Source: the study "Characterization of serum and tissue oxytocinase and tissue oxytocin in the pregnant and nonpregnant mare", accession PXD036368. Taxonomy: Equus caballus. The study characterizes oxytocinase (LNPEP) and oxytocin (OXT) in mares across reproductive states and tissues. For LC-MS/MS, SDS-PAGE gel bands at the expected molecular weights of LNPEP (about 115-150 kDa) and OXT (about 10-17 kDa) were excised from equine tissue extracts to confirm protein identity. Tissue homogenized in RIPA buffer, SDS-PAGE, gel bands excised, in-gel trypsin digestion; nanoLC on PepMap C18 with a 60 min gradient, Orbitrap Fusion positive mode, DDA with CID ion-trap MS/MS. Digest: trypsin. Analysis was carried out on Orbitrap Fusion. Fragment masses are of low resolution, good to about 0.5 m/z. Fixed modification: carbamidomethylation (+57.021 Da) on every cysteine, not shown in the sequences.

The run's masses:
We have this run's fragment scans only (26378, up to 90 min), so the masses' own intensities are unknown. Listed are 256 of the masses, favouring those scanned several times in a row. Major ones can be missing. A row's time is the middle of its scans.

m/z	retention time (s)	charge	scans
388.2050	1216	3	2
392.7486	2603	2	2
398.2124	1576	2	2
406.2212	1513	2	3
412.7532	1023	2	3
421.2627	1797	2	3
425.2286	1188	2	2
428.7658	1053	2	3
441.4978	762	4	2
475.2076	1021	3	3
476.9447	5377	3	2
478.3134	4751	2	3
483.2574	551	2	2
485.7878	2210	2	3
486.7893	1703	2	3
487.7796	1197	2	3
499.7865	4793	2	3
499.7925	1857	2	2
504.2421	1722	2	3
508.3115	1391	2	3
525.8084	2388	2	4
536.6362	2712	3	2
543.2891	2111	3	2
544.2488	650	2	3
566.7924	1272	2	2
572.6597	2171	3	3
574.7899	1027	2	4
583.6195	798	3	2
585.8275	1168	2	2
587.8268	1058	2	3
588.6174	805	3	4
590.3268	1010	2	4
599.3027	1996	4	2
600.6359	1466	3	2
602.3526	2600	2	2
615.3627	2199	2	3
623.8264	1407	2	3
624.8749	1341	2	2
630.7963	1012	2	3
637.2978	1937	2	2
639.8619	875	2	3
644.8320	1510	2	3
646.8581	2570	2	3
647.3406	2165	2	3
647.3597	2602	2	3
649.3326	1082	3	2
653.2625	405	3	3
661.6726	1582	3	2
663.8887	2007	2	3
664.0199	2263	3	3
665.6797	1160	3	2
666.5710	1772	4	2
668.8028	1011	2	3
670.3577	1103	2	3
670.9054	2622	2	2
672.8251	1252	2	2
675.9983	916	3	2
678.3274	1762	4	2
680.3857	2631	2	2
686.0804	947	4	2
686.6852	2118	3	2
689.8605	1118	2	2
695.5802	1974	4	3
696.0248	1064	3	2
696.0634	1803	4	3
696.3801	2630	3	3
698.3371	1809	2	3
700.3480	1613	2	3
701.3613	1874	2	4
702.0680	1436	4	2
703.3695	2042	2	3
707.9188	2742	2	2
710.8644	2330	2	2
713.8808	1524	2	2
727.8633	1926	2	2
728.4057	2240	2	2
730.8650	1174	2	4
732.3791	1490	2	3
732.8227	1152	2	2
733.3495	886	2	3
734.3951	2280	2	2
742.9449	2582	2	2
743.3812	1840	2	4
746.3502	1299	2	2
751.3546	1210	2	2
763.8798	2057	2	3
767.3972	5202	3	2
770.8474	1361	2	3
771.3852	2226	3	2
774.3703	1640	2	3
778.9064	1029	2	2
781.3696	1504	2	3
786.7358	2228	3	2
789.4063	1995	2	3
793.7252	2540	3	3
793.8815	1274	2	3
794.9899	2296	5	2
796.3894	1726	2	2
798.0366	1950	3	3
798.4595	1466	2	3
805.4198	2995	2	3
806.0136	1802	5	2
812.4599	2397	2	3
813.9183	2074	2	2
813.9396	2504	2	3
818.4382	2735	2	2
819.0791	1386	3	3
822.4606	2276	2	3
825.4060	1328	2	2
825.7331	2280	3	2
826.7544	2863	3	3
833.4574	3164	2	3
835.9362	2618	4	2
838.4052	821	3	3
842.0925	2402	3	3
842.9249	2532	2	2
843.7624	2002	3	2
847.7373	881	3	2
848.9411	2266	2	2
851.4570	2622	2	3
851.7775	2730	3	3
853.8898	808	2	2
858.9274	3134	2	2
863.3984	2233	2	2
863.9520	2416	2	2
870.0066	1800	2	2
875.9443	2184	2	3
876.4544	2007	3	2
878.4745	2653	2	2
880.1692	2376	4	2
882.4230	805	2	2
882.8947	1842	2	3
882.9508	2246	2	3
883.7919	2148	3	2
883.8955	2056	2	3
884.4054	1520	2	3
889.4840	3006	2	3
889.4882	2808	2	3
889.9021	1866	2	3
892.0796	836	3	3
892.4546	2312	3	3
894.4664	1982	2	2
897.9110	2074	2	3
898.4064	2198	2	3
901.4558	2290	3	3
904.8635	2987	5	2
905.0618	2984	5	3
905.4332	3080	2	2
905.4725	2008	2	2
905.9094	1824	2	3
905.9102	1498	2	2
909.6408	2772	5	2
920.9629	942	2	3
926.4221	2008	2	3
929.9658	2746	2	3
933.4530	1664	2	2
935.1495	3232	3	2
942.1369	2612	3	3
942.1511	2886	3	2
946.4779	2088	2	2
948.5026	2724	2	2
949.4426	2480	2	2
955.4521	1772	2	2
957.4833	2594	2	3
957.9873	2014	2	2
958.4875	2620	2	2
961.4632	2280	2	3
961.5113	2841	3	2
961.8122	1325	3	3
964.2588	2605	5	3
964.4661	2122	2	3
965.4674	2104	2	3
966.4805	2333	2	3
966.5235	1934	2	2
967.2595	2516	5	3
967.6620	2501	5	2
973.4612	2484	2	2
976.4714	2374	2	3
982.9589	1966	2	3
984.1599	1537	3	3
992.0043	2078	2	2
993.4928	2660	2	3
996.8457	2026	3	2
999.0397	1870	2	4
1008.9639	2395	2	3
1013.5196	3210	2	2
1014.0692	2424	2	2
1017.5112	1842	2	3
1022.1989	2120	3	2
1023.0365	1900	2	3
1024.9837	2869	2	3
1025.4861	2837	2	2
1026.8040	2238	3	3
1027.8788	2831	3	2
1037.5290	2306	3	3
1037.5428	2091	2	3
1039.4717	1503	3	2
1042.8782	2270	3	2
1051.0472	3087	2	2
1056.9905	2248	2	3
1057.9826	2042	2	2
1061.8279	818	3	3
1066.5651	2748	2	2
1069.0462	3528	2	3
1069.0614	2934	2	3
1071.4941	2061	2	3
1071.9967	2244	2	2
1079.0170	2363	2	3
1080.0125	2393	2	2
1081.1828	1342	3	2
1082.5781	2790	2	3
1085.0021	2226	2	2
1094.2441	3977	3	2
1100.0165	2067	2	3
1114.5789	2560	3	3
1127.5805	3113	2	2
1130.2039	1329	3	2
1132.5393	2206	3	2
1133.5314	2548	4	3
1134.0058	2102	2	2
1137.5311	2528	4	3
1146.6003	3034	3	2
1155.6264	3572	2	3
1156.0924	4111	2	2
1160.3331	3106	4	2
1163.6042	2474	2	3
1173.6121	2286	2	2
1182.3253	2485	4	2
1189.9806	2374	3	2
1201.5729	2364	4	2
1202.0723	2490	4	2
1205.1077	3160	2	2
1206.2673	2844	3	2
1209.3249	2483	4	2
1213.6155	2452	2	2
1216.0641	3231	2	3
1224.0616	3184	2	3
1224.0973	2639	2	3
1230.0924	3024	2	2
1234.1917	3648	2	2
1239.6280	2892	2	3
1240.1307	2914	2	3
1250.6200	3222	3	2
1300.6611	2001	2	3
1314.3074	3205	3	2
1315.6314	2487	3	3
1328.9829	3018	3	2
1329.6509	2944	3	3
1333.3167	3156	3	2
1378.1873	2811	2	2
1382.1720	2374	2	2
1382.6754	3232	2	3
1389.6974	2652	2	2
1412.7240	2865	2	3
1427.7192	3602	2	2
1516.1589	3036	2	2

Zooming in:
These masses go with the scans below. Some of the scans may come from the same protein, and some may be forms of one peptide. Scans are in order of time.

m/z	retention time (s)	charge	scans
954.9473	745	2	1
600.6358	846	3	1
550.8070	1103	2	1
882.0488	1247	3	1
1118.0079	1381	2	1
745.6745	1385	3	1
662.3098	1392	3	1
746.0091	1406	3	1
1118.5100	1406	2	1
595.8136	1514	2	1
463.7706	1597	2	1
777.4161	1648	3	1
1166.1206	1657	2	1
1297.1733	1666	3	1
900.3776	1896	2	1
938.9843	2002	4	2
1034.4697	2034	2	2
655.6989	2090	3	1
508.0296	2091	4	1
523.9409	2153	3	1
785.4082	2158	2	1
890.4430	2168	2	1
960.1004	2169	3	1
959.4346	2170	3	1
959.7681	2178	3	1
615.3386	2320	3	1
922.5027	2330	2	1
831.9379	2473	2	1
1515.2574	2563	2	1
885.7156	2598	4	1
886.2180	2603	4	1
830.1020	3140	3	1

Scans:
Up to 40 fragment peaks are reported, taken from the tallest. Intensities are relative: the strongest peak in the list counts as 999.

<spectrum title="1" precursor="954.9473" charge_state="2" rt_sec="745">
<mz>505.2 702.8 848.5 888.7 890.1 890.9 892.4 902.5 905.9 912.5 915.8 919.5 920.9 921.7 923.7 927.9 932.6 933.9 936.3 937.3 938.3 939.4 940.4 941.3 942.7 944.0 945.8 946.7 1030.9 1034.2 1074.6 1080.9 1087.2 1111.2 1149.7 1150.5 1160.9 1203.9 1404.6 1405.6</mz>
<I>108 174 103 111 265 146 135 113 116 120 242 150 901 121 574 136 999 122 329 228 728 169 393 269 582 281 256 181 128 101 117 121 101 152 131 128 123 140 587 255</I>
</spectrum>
Assignments: 1149.7 [y11]; 702.8 [y14 2+ +PGT]; 505.2 [b5 or y5]; 1404.6 [y14 or b14]; 945.8 [parent-H2O 2+]
Proposed peptide: STQTSPGTNEQSSVTASAR - tentative

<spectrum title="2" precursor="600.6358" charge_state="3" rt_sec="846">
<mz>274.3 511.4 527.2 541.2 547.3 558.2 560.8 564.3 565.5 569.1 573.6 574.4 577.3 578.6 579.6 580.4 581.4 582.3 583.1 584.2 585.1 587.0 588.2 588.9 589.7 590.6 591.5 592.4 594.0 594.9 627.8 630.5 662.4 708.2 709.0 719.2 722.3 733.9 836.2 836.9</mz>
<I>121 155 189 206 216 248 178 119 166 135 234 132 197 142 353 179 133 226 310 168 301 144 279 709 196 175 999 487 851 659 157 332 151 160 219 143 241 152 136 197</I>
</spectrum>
Assignments: 547.3 [y4]; 274.3 [y4 2+]; 662.4 [y5 +D]; 630.5 [y11 2+]; 558.2 [y15 3+]; 541.2 [b5]; 511.4 [b10-H2O 2+]
Proposed peptide: KPAEDPANDTVDFPKR - good

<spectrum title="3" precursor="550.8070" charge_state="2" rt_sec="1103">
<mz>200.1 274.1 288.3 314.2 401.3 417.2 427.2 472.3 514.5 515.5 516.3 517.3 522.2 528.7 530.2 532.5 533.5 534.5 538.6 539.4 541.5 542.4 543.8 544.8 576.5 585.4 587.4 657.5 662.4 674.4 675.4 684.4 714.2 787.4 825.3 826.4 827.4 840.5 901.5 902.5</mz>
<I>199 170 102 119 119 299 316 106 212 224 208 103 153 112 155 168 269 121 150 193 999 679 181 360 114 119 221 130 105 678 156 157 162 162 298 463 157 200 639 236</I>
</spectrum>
Assignments: 288.3 [y2 +IR]; 417.2 [y3 +E]; 516.3 [y4 +V]; 587.4 [y5 +A]; 674.4 [y6 +S]; 787.4 [y7 +L]; 901.5 [y8 +N]; 515.5 [y9 2+ +Q]; 200.1 [b2 +AQ]; 314.2 [b3 +N]; 427.2 [b4 +L]; 585.4 [b6 +SA]; 684.4 [b7 +V]; 541.5 [parent-H2O 2+]; 675.4 [y6 isotope]; 902.5 [y8 isotope]
Proposed peptide: AQNLSAVEIR - firm

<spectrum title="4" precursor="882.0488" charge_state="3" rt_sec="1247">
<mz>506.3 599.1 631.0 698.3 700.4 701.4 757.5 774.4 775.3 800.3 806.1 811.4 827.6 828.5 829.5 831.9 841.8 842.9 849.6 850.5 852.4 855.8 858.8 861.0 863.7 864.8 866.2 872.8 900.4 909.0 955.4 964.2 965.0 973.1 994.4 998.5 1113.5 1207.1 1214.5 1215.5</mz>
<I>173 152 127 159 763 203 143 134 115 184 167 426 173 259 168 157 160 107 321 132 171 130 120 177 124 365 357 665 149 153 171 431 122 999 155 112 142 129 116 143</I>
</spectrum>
Assignments: 700.4 [y6]; 828.5 [y7 +Q]; 1113.5 [y10 +N(deam)GI]; 631.0 [y11 2+ +M(ox)]; 955.4 [y17 2+]; 852.4 [b16 2+]; 909.0 [b17 2+ +I]; 973.1 [b18 2+ +Q]; 1207.1 [b22 2+]; 811.4 [y7-NH3]; 757.5 [b14-H2O 2+]; 964.2 [b18-H2O 2+]; 998.5 [y9 or y18 2+]; 701.4 [y6 isotope]; 829.5 [y7 isotope]
Proposed peptide: DNPHQGSYNDGAQM(ox)N(deam)GIQPEEIGR - fair

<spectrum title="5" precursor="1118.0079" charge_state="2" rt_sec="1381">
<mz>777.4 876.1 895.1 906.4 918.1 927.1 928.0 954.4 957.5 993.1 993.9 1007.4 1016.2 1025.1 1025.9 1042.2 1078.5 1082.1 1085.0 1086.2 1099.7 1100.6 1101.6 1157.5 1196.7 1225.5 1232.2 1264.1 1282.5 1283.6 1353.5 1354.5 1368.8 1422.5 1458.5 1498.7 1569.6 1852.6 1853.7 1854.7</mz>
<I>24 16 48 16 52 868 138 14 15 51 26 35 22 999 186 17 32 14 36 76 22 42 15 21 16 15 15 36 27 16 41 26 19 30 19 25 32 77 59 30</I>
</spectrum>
Assignments: 777.4 [y7]; 906.4 [y8 +E]; 1007.4 [y9 +T]; 1078.5 [y10 +A]; 1282.5 [y12 +GM(ox)]; 1353.5 [y13 +A]; 1569.6 [y15 +SE]; 1852.6 [y18 +PGE]; 927.1 [y18 2+]; 1025.1 [y20 2+ +PV]; 1157.5 [b12]; 1458.5 [b15 +ATE]; 1283.6 [y12 isotope]; 1354.5 [y13 isotope]; 1853.7 [y18 isotope]
Proposed peptide: SVPVPGESEAGM(ox)ATETTDVEGR - good

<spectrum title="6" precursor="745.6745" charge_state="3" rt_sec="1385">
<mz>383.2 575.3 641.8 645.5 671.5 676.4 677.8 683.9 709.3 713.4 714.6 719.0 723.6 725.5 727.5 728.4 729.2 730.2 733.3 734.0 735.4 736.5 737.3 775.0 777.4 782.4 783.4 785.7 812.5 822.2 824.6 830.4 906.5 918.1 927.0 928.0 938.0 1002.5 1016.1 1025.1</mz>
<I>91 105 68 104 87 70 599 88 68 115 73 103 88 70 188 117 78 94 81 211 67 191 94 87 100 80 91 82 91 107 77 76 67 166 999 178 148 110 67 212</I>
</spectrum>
Same neutral mass as scan 5, in a different charge state and at about the same time. The peaks in common include that scan's y7, y8, y18 2+ and y20 2+.
Assignments: 575.3 [y5]; 676.4 [y6 +T]; 777.4 [y7 +T]; 906.5 [y8 +E]; 641.8 [y12 2+]; 677.8 [y13 2+ +A]; 785.7 [y15 2+ +SE]; 927.0 [y18 2+ +PGE]; 1025.1 [y20 2+ +PV]; 383.2 [b4]; 730.2 [b15 2+]; 938.0 [b19 2+]; 1002.5 [b20 2+ +E]; 918.1 [y18-H2O 2+]; 1016.1 [y20-H2O 2+]; 735.4 [b8-H2O]
Proposed peptide: SVPVPGESEAGM(ox)ATETTDVEGR - good

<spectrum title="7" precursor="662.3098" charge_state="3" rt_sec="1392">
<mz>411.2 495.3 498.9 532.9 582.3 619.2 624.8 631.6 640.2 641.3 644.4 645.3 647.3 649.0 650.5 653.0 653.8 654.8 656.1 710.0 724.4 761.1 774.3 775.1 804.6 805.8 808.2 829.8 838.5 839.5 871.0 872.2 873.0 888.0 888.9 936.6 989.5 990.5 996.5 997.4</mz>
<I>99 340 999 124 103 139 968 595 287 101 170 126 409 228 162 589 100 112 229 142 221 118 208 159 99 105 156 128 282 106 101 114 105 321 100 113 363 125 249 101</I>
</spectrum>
Assignments: 808.2 [y6]; 710.0 [y11 2+]; 774.3 [y12 2+ +E]; 838.5 [y13 2+ +Q]; 888.0 [y14 2+ +V]; 936.6 [y15 2+ +P]; 624.8 [y15 3+]; 532.9 [b9 2+]
Proposed peptide: LPVQECLSHLNCAQCR - good

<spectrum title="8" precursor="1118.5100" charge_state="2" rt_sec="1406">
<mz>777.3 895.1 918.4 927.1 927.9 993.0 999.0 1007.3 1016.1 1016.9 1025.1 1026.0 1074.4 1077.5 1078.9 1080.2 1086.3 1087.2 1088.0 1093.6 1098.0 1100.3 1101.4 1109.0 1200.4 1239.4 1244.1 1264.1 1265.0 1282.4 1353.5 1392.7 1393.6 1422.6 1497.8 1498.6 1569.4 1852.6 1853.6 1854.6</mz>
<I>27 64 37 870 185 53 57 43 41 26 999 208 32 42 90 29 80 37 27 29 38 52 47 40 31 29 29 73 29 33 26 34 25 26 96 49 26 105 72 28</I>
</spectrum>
Assignments: 777.3 [y7]; 1007.3 [y9 +TE]; 1282.4 [y12 +GM(ox)A]; 1353.5 [y13 +A]; 1569.4 [y15 +SE]; 1852.6 [y18 +PGE]; 927.1 [y18 2+]; 1025.1 [y20 2+ +PV]; 1074.4 [y21 2+ +V]; 1200.4 [a13]; 1109.0 [parent-H2O 2+]; 1853.6 [y18 isotope]
Proposed peptide: SVPVPGESEAGM(ox)ATETTDVEGR as its M+1 isotope - good

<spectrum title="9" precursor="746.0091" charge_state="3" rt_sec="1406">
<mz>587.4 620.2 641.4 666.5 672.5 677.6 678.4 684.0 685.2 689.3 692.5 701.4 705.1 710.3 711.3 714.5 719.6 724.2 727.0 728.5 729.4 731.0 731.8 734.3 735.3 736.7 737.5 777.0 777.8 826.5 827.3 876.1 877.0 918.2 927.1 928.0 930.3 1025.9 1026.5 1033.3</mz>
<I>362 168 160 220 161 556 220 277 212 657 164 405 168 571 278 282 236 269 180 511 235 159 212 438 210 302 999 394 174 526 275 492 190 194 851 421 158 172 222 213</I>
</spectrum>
Assignments: 677.6 [y13 2+]; 927.1 [y18 2+]; 666.5 [b7]
Proposed peptide: SVPVPGESEAGM(ox)ATETTDVEGR as its M+1 isotope - speculative or SVPVP(ox)GESEAGMATETTDVEGR as its M+1 isotope - speculative

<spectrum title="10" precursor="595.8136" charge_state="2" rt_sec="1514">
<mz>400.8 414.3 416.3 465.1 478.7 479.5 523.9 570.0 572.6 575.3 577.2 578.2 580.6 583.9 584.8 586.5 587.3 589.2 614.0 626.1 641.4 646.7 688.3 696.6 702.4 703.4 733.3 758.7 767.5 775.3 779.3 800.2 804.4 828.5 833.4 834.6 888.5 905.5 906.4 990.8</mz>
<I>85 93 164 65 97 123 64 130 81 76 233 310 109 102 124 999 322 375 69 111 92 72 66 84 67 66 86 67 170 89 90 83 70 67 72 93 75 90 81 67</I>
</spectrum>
Assignments: 416.3 [y3 +LQR]; 586.5 [y5 +AV]; 733.3 [y6 +M(ox)]; 804.4 [y7 +A]; 905.5 [y8 +T]; 775.3 [b8]; 577.2 [a6]
Proposed peptide: DGLTAM(ox)AVLQR - firm

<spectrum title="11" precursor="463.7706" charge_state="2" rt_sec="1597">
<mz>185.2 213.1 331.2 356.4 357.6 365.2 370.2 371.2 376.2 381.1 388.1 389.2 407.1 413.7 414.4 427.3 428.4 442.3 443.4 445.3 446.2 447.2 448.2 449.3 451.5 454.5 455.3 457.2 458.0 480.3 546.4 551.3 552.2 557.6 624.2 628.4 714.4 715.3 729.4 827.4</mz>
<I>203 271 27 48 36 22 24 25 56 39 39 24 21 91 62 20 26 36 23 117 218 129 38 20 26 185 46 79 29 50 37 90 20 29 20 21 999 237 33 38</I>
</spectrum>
Assignments: 381.1 [y3 +FSK]; 480.3 [y4 +V]; 551.3 [y5 +A]; 714.4 [y6 +Y]; 357.6 [y6 2+]; 827.4 [y7 +L]; 414.4 [y7 2+]; 213.1 [b2 +VL]; 376.2 [b3 +Y]; 546.4 [b5 +AV]; 185.2 [a2]; 552.2 [y5 isotope]; 715.3 [y6 isotope]
Proposed peptide: VLYAVFSK - firm

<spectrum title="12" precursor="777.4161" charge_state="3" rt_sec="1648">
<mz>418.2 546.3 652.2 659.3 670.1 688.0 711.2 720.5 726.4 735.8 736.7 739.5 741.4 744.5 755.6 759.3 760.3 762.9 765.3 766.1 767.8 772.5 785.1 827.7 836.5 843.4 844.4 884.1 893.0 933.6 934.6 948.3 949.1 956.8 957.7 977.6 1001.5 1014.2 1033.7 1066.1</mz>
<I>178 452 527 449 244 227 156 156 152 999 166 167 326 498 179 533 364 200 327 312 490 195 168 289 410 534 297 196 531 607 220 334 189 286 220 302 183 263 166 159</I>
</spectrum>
Assignments: 418.2 [y3 +NER]; 546.3 [y4 +Q]; 659.3 [y5 +L]; 772.5 [y6 +I]; 843.4 [y7 +A]; 688.0 [b13 2+]; 744.5 [b14 2+ +I]; 836.5 [b16 2+ +AI]; 893.0 [b17 2+ +L]; 827.7 [b16-H2O 2+]; 884.1 [b17-H2O 2+]; 956.8 [y8 or b18 2+]; 1014.2 [b19 2+ or y18-H2O 2+]; 844.4 [y7 isotope]
Proposed peptide: TAIKEQLNSSNSTIAILQNER - good

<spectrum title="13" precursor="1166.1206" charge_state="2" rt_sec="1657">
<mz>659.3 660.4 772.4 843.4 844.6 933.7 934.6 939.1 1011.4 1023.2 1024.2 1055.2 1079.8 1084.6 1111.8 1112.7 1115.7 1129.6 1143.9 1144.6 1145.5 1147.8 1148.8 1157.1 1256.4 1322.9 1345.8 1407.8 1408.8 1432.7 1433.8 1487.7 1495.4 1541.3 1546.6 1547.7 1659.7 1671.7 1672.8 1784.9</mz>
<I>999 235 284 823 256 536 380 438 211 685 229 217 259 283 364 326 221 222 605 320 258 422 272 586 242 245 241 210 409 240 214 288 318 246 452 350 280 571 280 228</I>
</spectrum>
Assignments: 659.3 [y5]; 772.4 [y6 +I]; 843.4 [y7 +A]; 1144.6 [y10 +STI]; 1345.8 [y12 +SN]; 1432.7 [y13 +S]; 1546.6 [y14 +N]; 1659.7 [y15 +L]; 1023.2 [y18 2+ +KEQ]; 1079.8 [y19 2+ +I]; 1487.7 [b14]; 1671.7 [b16 +AI]; 1784.9 [b17 +L]; 660.4 [y5 isotope]; 1145.5 [y10 isotope]; 1433.8 [y13 isotope]; 1547.7 [y14 isotope]; 1672.8 [b16 isotope]
Proposed peptide: TAIKEQLNSSNSTIAILQNER as its M+1 isotope - firm

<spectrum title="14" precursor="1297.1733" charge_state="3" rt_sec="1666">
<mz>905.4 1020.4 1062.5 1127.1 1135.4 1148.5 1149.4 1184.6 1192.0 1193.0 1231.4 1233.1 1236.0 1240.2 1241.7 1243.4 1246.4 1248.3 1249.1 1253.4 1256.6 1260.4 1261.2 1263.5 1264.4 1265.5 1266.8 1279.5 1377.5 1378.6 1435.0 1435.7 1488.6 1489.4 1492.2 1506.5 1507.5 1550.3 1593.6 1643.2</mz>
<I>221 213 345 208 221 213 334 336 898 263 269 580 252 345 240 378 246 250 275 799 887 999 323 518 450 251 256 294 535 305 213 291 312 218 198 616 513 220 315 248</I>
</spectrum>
Assignments: 905.4 [y8]; 1149.4 [y10 +ED]; 1263.5 [y11 +N]; 1148.5 [y20 2+]; 1192.0 [y21 2+ +S]; 1256.6 [y22 2+ +E]; 1135.4 [b10]; 1506.5 [b13 +ELE]; 1593.6 [b14 +S]; 1127.1 [b20 2+]; 1184.6 [b21 2+ +D]; 1249.1 [b22 2+ +E]; 1550.3 [b27 2+]; 1253.4 [b33 3+]; 1246.4 [b11-H2O]; 1488.6 [b13-H2O]; 1020.4 [y9 or b9]; 1062.5 [b19 2+ or y18 2+]; 1377.5 [b12 or y24 2+]; 1435.0 [b25 2+ or y25 2+]; 1507.5 [b13 isotope]
Proposed peptide: ELGHPVEEEDELESGDQDDEDEENEDDGKDQDDI as its M+1 isotope - good

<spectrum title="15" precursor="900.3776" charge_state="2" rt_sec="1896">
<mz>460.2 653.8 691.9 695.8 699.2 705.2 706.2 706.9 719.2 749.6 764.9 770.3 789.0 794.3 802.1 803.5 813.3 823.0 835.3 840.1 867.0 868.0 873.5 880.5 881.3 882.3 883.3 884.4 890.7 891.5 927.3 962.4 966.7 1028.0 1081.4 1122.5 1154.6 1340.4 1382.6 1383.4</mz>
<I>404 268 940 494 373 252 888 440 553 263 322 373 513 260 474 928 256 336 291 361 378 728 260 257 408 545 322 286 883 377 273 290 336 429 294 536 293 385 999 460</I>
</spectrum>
Assignments: 460.2 [y4]; 719.2 [y6 +CV]; 962.4 [y8 +GW]; 1122.5 [y9 +C]; 1382.6 [y11 +PY]; 691.9 [y11 2+]; 749.6 [y12 2+ +D]; 813.3 [y13 2+ +Q]; 1081.4 [b9]; 1340.4 [b11 +CV]; 1383.4 [y11 isotope]
Proposed peptide: SSQDPYCGWCVVEGR - firm

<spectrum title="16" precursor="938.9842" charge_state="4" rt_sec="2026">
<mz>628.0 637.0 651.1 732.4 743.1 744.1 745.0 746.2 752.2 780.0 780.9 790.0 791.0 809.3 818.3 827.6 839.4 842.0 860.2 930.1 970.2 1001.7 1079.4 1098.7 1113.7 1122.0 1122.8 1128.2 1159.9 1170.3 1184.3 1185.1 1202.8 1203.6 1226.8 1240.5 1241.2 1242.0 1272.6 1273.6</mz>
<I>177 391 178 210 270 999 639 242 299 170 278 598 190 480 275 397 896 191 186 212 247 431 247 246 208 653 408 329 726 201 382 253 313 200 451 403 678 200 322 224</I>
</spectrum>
Assignments: no ion series assigned
Proposed peptide: no reliable match

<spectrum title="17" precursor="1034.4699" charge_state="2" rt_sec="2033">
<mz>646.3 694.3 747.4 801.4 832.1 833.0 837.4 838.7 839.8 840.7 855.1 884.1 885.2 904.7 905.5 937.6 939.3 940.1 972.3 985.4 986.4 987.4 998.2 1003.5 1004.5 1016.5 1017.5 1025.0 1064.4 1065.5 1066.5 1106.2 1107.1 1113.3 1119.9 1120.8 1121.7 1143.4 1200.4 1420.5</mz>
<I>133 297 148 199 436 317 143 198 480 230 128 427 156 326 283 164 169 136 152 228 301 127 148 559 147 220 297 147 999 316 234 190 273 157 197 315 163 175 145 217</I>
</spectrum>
Assignments: 694.3 [y6]; 1064.4 [y9 +PCI]; 646.3 [y11 2+ +NL]; 1420.5 [y12 +E]; 1003.5 [b9]; 985.4 [b9-H2O]; 986.4 [b9-NH3]; 1025.0 [parent-H2O 2+]; 987.4 [b9-NH3 isotope]; 1004.5 [b9 isotope]; 1065.5 [y9 isotope]
Proposed peptide: EAM(ox)SLVENLPCISCASNR as its M+1 isotope - tentative

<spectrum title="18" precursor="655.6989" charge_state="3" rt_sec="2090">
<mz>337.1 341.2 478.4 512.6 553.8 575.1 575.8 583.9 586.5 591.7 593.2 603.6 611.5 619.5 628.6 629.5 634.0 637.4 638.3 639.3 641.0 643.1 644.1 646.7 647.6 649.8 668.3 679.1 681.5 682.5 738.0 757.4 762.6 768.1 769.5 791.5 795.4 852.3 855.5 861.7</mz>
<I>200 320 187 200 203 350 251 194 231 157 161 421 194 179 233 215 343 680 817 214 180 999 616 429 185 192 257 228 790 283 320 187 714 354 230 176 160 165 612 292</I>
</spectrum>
Assignments: 681.5 [y6]; 341.2 [y6 2+]; 795.4 [y14 2+]; 478.4 [b8 2+]; 586.5 [b10 2+ +SE]; 643.1 [b11 2+ +I]; 861.7 [b15 2+]; 634.0 [b11-H2O 2+]; 649.8 [parent-H2O 3+]; 682.5 [y6 isotope]
Proposed peptide: VYLSHNQLSEIPLNLPK - good

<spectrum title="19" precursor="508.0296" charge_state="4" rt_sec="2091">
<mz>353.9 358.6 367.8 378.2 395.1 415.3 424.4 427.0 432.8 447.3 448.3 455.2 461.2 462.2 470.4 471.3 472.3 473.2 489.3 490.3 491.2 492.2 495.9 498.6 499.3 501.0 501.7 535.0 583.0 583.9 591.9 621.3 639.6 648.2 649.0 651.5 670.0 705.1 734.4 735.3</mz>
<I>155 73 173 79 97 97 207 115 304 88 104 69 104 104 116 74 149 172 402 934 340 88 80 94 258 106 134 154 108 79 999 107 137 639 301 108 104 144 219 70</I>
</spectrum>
Assignments: 535.0 [y9 2+]; 591.9 [y10 2+ +N]; 648.2 [y11 2+ +I]; 432.8 [y11 3+]; 705.1 [y12 2+ +L]; 621.3 [b5]; 734.4 [b6 +L]; 424.4 [b7 2+ +I]; 735.3 [b6 isotope]
Proposed peptide: TKDEFLINSQTIEHIIK - good

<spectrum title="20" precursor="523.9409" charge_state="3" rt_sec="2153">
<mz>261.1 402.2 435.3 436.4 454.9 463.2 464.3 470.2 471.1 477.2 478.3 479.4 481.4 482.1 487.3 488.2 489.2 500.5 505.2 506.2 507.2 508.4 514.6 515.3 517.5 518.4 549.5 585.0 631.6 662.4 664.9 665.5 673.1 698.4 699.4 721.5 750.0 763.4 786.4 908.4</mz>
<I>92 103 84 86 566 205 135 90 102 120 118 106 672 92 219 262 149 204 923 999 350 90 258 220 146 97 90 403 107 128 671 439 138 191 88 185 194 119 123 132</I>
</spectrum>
Assignments: 698.4 [y6]; 908.4 [y8 +PL]; 454.9 [y8 2+]; 585.0 [y10 2+ +LF]; 664.9 [y11 2+ +C]; 721.5 [y12 2+ +L]; 481.4 [y12 3+]; 750.0 [y13 2+ +G]; 500.5 [y13 3+]; 402.2 [b4]; 515.3 [b5 +L]; 662.4 [b6 +F]; 487.3 [a5]; 699.4 [y6 isotope]
Proposed peptide: AGLCLFPLDEVHAK - firm

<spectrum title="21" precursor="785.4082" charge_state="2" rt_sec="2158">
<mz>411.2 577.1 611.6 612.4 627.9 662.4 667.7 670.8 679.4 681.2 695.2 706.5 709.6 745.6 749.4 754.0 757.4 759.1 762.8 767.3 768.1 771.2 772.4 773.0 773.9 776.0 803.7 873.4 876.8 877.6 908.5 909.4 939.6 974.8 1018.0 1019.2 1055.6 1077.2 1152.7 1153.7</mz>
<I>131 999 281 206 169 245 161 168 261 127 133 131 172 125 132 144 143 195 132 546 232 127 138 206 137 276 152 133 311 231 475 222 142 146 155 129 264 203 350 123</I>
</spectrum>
Assignments: 908.5 [y8]; 1055.6 [y9 +F]; 662.4 [b6]; 909.4 [y8 isotope]
Proposed peptide: AGLCLFPLDEVHAK - good

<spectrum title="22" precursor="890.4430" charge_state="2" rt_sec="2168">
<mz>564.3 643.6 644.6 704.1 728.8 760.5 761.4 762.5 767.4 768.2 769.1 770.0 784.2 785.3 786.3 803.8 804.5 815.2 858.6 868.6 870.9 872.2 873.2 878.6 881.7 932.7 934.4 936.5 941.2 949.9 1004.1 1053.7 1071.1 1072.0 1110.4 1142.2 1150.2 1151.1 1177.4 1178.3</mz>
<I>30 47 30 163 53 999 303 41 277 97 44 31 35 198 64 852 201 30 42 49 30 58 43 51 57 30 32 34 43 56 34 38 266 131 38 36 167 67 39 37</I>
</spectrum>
Assignments: 1110.4 [y9]; 760.5 [y14 2+]; 767.4 [b8-NH3]; 768.2 [b8-NH3 isotope]
Proposed peptide: FIPGAALNAM(ox)VEM(ox)LDR - tentative

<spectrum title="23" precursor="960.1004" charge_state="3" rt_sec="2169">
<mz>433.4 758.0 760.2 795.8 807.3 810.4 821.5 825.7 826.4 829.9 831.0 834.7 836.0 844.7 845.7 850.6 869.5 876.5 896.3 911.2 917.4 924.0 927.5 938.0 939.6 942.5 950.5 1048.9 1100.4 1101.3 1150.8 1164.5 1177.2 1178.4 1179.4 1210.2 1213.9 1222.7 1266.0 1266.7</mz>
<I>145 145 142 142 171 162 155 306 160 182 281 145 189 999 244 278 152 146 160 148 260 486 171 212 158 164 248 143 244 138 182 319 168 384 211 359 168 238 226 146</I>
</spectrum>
Assignments: 433.4 [y4]; 1178.4 [y11]; 1164.5 [y20 2+]; 1222.7 [b21 2+]; 1266.0 [b22 2+ +S]; 869.5 [b15-H2O 2+]; 1179.4 [y11 isotope]
Proposed peptide: EGSYIQSM(ox)KPWFEVGDENSGWSAQK as its M+2 isotope - tentative or EGSYIQSMKP(ox)WFEVGDENSGWSAQK as its M+2 isotope - speculative

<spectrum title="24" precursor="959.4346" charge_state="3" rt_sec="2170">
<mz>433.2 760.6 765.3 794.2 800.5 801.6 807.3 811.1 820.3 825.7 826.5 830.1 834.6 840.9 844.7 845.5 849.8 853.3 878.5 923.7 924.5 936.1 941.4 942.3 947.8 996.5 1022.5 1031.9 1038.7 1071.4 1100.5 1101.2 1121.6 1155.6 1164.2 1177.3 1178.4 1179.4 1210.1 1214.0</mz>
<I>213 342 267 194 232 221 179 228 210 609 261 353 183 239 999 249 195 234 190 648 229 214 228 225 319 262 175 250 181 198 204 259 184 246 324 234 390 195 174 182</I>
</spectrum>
Assignments: 433.2 [y4]; 1121.6 [y10]; 1178.4 [y11 +G]; 1164.2 [y20 2+]; 765.3 [b7]; 800.5 [b13 2+]; 849.8 [b14 2+ +V]; 878.5 [b15 2+ +G]; 936.1 [b16 2+ +D]; 1101.2 [b19 2+ +ENS]; 1022.5 [b9-H2O]; 840.9 [b14-H2O 2+]; 1179.4 [y11 isotope]
Proposed peptide: EGSYIQSM(ox)KPWFEVGDENSGWSAQK - good

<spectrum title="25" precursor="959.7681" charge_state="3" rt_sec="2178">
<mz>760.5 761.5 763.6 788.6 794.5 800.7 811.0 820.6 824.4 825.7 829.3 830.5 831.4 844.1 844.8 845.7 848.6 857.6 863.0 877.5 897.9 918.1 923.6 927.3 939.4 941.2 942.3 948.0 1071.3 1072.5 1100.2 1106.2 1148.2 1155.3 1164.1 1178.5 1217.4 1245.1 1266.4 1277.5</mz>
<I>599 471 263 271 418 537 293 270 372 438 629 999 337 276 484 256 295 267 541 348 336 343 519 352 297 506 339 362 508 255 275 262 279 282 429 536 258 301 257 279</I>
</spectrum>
Assignments: 877.5 [y8]; 1178.5 [y11 +GDE]; 1277.5 [y12 +V]; 1100.2 [y19 2+]; 1164.1 [y20 2+ +Q]; 800.7 [b13 2+]; 1266.4 [b22 2+]
Proposed peptide: EGSYIQSM(ox)KPWFEVGDENSGWSAQK as its M+1 isotope - tentative or EGSYIQSMKP(ox)WFEVGDENSGWSAQK as its M+1 isotope - speculative

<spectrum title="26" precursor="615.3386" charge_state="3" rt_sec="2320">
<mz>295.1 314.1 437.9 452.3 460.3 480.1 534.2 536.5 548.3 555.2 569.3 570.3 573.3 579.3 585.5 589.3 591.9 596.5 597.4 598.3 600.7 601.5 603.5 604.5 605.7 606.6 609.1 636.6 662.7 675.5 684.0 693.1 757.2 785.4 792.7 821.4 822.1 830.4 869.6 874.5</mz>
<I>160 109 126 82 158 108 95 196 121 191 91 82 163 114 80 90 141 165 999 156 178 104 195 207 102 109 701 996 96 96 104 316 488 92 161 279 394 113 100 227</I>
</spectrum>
Assignments: 460.3 [y4]; 830.4 [y7 +QEL]; 480.1 [y8 2+ +K]; 536.5 [y9 2+ +L]; 757.2 [y13 2+]; 821.4 [y14 2+ +E]; 548.3 [y14 3+]; 314.1 [b3-H2O]; 573.3 [y5 or b5]; 636.6 [y11 2+ or b11 2+]; 684.0 [b12-H2O 2+ or y12-H2O 2+]; 693.1 [y12 2+ or b12 2+]
Proposed peptide: DSEQIAELKQELVTLK - firm

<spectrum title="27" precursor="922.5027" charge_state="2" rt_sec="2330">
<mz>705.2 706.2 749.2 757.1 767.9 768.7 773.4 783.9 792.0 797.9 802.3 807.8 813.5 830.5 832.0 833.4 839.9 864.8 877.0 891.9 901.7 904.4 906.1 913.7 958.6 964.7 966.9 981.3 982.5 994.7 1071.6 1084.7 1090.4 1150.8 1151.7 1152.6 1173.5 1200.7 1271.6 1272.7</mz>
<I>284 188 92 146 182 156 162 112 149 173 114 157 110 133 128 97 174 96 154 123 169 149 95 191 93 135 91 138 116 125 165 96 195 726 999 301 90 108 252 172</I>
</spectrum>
Assignments: 830.5 [y7]; 958.6 [y8 +K]; 1071.6 [y9 +L]; 1200.7 [y10 +E]; 757.1 [y13 2+ +QIA]; 773.4 [b7]; 1271.6 [b11]; 913.7 [parent-H2O 2+]; 1272.7 [b11 isotope]
Proposed peptide: DSEQIAELKQELVTLK - good

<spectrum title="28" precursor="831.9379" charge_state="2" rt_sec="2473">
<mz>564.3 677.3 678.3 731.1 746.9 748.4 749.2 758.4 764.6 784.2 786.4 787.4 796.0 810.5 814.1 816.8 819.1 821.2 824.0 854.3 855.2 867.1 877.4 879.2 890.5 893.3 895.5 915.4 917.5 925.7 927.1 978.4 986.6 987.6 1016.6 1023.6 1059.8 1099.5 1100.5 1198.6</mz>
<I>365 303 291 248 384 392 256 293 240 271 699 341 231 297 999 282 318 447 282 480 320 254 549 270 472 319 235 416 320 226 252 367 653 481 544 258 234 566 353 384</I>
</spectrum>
Assignments: 786.4 [y6]; 915.4 [y7 +E]; 986.6 [y8 +A]; 1099.5 [y9 +I]; 1198.6 [y10 +V]; 758.4 [y13 2+ +AM(ox)V]; 564.3 [b5]; 677.3 [b6 +I]; 748.4 [b7 +A]; 877.4 [b8 +E]; 787.4 [y6 isotope]; 987.6 [y8 isotope]; 1100.5 [y9 isotope]
Proposed peptide: FAM(ox)VVIAEPLQSWR - good

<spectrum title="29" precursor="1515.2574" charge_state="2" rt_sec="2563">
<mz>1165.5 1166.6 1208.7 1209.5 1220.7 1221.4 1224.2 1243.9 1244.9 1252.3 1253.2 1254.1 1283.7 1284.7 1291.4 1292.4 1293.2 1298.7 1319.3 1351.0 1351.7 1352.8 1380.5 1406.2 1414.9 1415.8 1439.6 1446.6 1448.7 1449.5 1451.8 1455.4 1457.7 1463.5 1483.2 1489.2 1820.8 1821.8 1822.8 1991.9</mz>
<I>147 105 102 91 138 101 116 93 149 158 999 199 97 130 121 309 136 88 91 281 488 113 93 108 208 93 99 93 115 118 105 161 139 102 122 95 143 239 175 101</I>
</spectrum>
Assignments: no ion series assigned
Proposed peptide: no reliable match

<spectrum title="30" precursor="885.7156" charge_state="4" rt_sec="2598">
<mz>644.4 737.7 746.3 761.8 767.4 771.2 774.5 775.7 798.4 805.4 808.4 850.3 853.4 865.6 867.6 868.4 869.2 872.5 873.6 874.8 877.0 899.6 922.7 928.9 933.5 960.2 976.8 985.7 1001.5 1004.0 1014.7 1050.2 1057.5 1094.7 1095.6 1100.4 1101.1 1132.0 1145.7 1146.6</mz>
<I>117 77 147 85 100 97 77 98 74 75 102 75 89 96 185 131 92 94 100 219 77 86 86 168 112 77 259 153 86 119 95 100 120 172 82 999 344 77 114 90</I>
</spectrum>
Assignments: 644.4 [y5]; 808.4 [y14 2+]; 872.5 [y15 2+ +Q]; 985.7 [y17 2+ +LL]; 1050.2 [y18 2+ +E]; 1057.5 [y27 3+]; 1100.4 [y28 3+ +E]; 853.4 [b7-H2O]; 928.9 [y16 2+ or b24 3+]
Proposed peptide: LQEEIEELKSNQELLQSQLAEKDSLIENLR - good

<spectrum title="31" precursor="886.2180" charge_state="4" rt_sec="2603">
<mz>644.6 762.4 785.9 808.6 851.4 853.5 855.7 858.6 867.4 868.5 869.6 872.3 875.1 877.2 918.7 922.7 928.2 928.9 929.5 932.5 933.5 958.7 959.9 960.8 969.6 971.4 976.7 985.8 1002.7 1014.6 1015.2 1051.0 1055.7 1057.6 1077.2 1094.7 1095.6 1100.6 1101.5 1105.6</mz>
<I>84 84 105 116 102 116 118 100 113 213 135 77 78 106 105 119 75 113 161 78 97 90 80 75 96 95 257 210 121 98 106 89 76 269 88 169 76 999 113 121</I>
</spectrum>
Assignments: 808.6 [y14 2+]; 872.3 [y15 2+ +Q]; 985.8 [y17 2+ +LL]; 1100.6 [y28 3+]; 785.9 [b13 2+]; 644.6 [y11 2+ or y5]; 976.7 [y25 3+ or y17-H2O 2+]
Proposed peptide: LQEEIEELKSNQELLQSQLAEKDSLIENLR as its M+2 isotope - good

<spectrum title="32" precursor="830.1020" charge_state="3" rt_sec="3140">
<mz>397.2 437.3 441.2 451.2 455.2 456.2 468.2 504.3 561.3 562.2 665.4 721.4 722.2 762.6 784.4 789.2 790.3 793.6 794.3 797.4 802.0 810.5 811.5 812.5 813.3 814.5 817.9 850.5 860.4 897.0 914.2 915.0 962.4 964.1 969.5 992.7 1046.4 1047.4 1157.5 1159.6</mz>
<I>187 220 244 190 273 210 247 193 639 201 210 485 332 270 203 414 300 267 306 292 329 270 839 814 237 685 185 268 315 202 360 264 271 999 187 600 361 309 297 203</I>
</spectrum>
Assignments: no ion series assigned
Proposed peptide: no peptide assigned

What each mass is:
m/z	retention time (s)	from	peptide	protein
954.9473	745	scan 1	STQTSPGTNEQSSVTASAR (uncertain)	USO1, if the peptide is right
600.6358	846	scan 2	KPAEDPANDTVDFPKR	CTNND1
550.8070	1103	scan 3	AQNLSAVEIR	IARS2
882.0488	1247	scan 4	DNPHQGSYNDGAQM(ox)N(deam)GIQPEEIGR (uncertain)	USO1, if the peptide is right
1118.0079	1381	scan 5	SVPVPGESEAGM(ox)ATETTDVEGR	USO1
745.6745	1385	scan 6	SVPVPGESEAGM(ox)ATETTDVEGR	USO1
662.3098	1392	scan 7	LPVQECLSHLNCAQCR	PLXNB2
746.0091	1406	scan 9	SVPVPGESEAGM(ox)ATETTDVEGR as its M+1 isotope (only a guess)	USO1, if the peptide is right
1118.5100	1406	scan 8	SVPVPGESEAGM(ox)ATETTDVEGR as its M+1 isotope	USO1
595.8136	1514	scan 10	DGLTAM(ox)AVLQR	PLXNB2
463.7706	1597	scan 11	VLYAVFSK	PLXNB2
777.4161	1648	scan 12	TAIKEQLNSSNSTIAILQNER	USO1
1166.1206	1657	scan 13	TAIKEQLNSSNSTIAILQNER as its M+1 isotope	USO1
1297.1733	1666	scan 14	ELGHPVEEEDELESGDQDDEDEENEDDGKDQDDI as its M+1 isotope	USO1
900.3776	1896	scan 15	SSQDPYCGWCVVEGR	PLXNB2
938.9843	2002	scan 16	unknown	-
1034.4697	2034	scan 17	EAM(ox)SLVENLPCISCASNR as its M+1 isotope (uncertain)	PLXNB2, if the peptide is right
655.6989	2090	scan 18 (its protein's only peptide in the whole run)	VYLSHNQLSEIPLNLPK	ASPN (rests on one peptide)
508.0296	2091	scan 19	TKDEFLINSQTIEHIIK	IARS2
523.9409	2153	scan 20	AGLCLFPLDEVHAK	PLXNB2
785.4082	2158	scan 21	AGLCLFPLDEVHAK	PLXNB2
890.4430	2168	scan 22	FIPGAALNAM(ox)VEM(ox)LDR (uncertain)	IARS2, if the peptide is right
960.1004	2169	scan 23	EGSYIQSM(ox)KPWFEVGDENSGWSAQK as its M+2 isotope (only a guess)	USO1, if the peptide is right
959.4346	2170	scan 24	EGSYIQSM(ox)KPWFEVGDENSGWSAQK	USO1
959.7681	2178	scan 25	EGSYIQSM(ox)KPWFEVGDENSGWSAQK as its M+1 isotope (uncertain)	USO1, if the peptide is right
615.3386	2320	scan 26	DSEQIAELKQELVTLK	USO1
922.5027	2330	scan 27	DSEQIAELKQELVTLK	USO1
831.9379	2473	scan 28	FAM(ox)VVIAEPLQSWR	PLXNB2
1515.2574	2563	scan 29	unknown	-
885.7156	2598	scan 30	LQEEIEELKSNQELLQSQLAEKDSLIENLR	USO1
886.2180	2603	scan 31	LQEEIEELKSNQELLQSQLAEKDSLIENLR as its M+2 isotope	USO1
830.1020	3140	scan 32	unknown	-

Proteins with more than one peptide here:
- Scans 3 and 19: 2 peptides of Isoleucine--tRNA ligase, mitochondrial (IARS2, A0A3Q2I7V9). These scans cover residues 172-181 and 539-555 of its 1012 residues. Scan 22 may belong here too.
- Scans 5, 6, 8, 12, 13, 14, 24, 26, 27, 30 and 31: 6 peptides of General vesicular transport factor p115 (USO1, A0A3Q2I004). These scans cover residues 238-262, 721-750, 770-785, 815-836, 859-879 and 916-949 of its 949 residues. Scans 1, 4, 9, 23 and 25 may belong here too.
- Scans 7, 10, 11, 15, 20, 21 and 28: 6 peptides of Plexin-B2 (PLXNB2, A0A3Q2HFV7). These scans cover residues 611-618, 628-641, 697-707, 784-814 and 1335-1348 of its 2159 residues. Scan 17 may belong here too.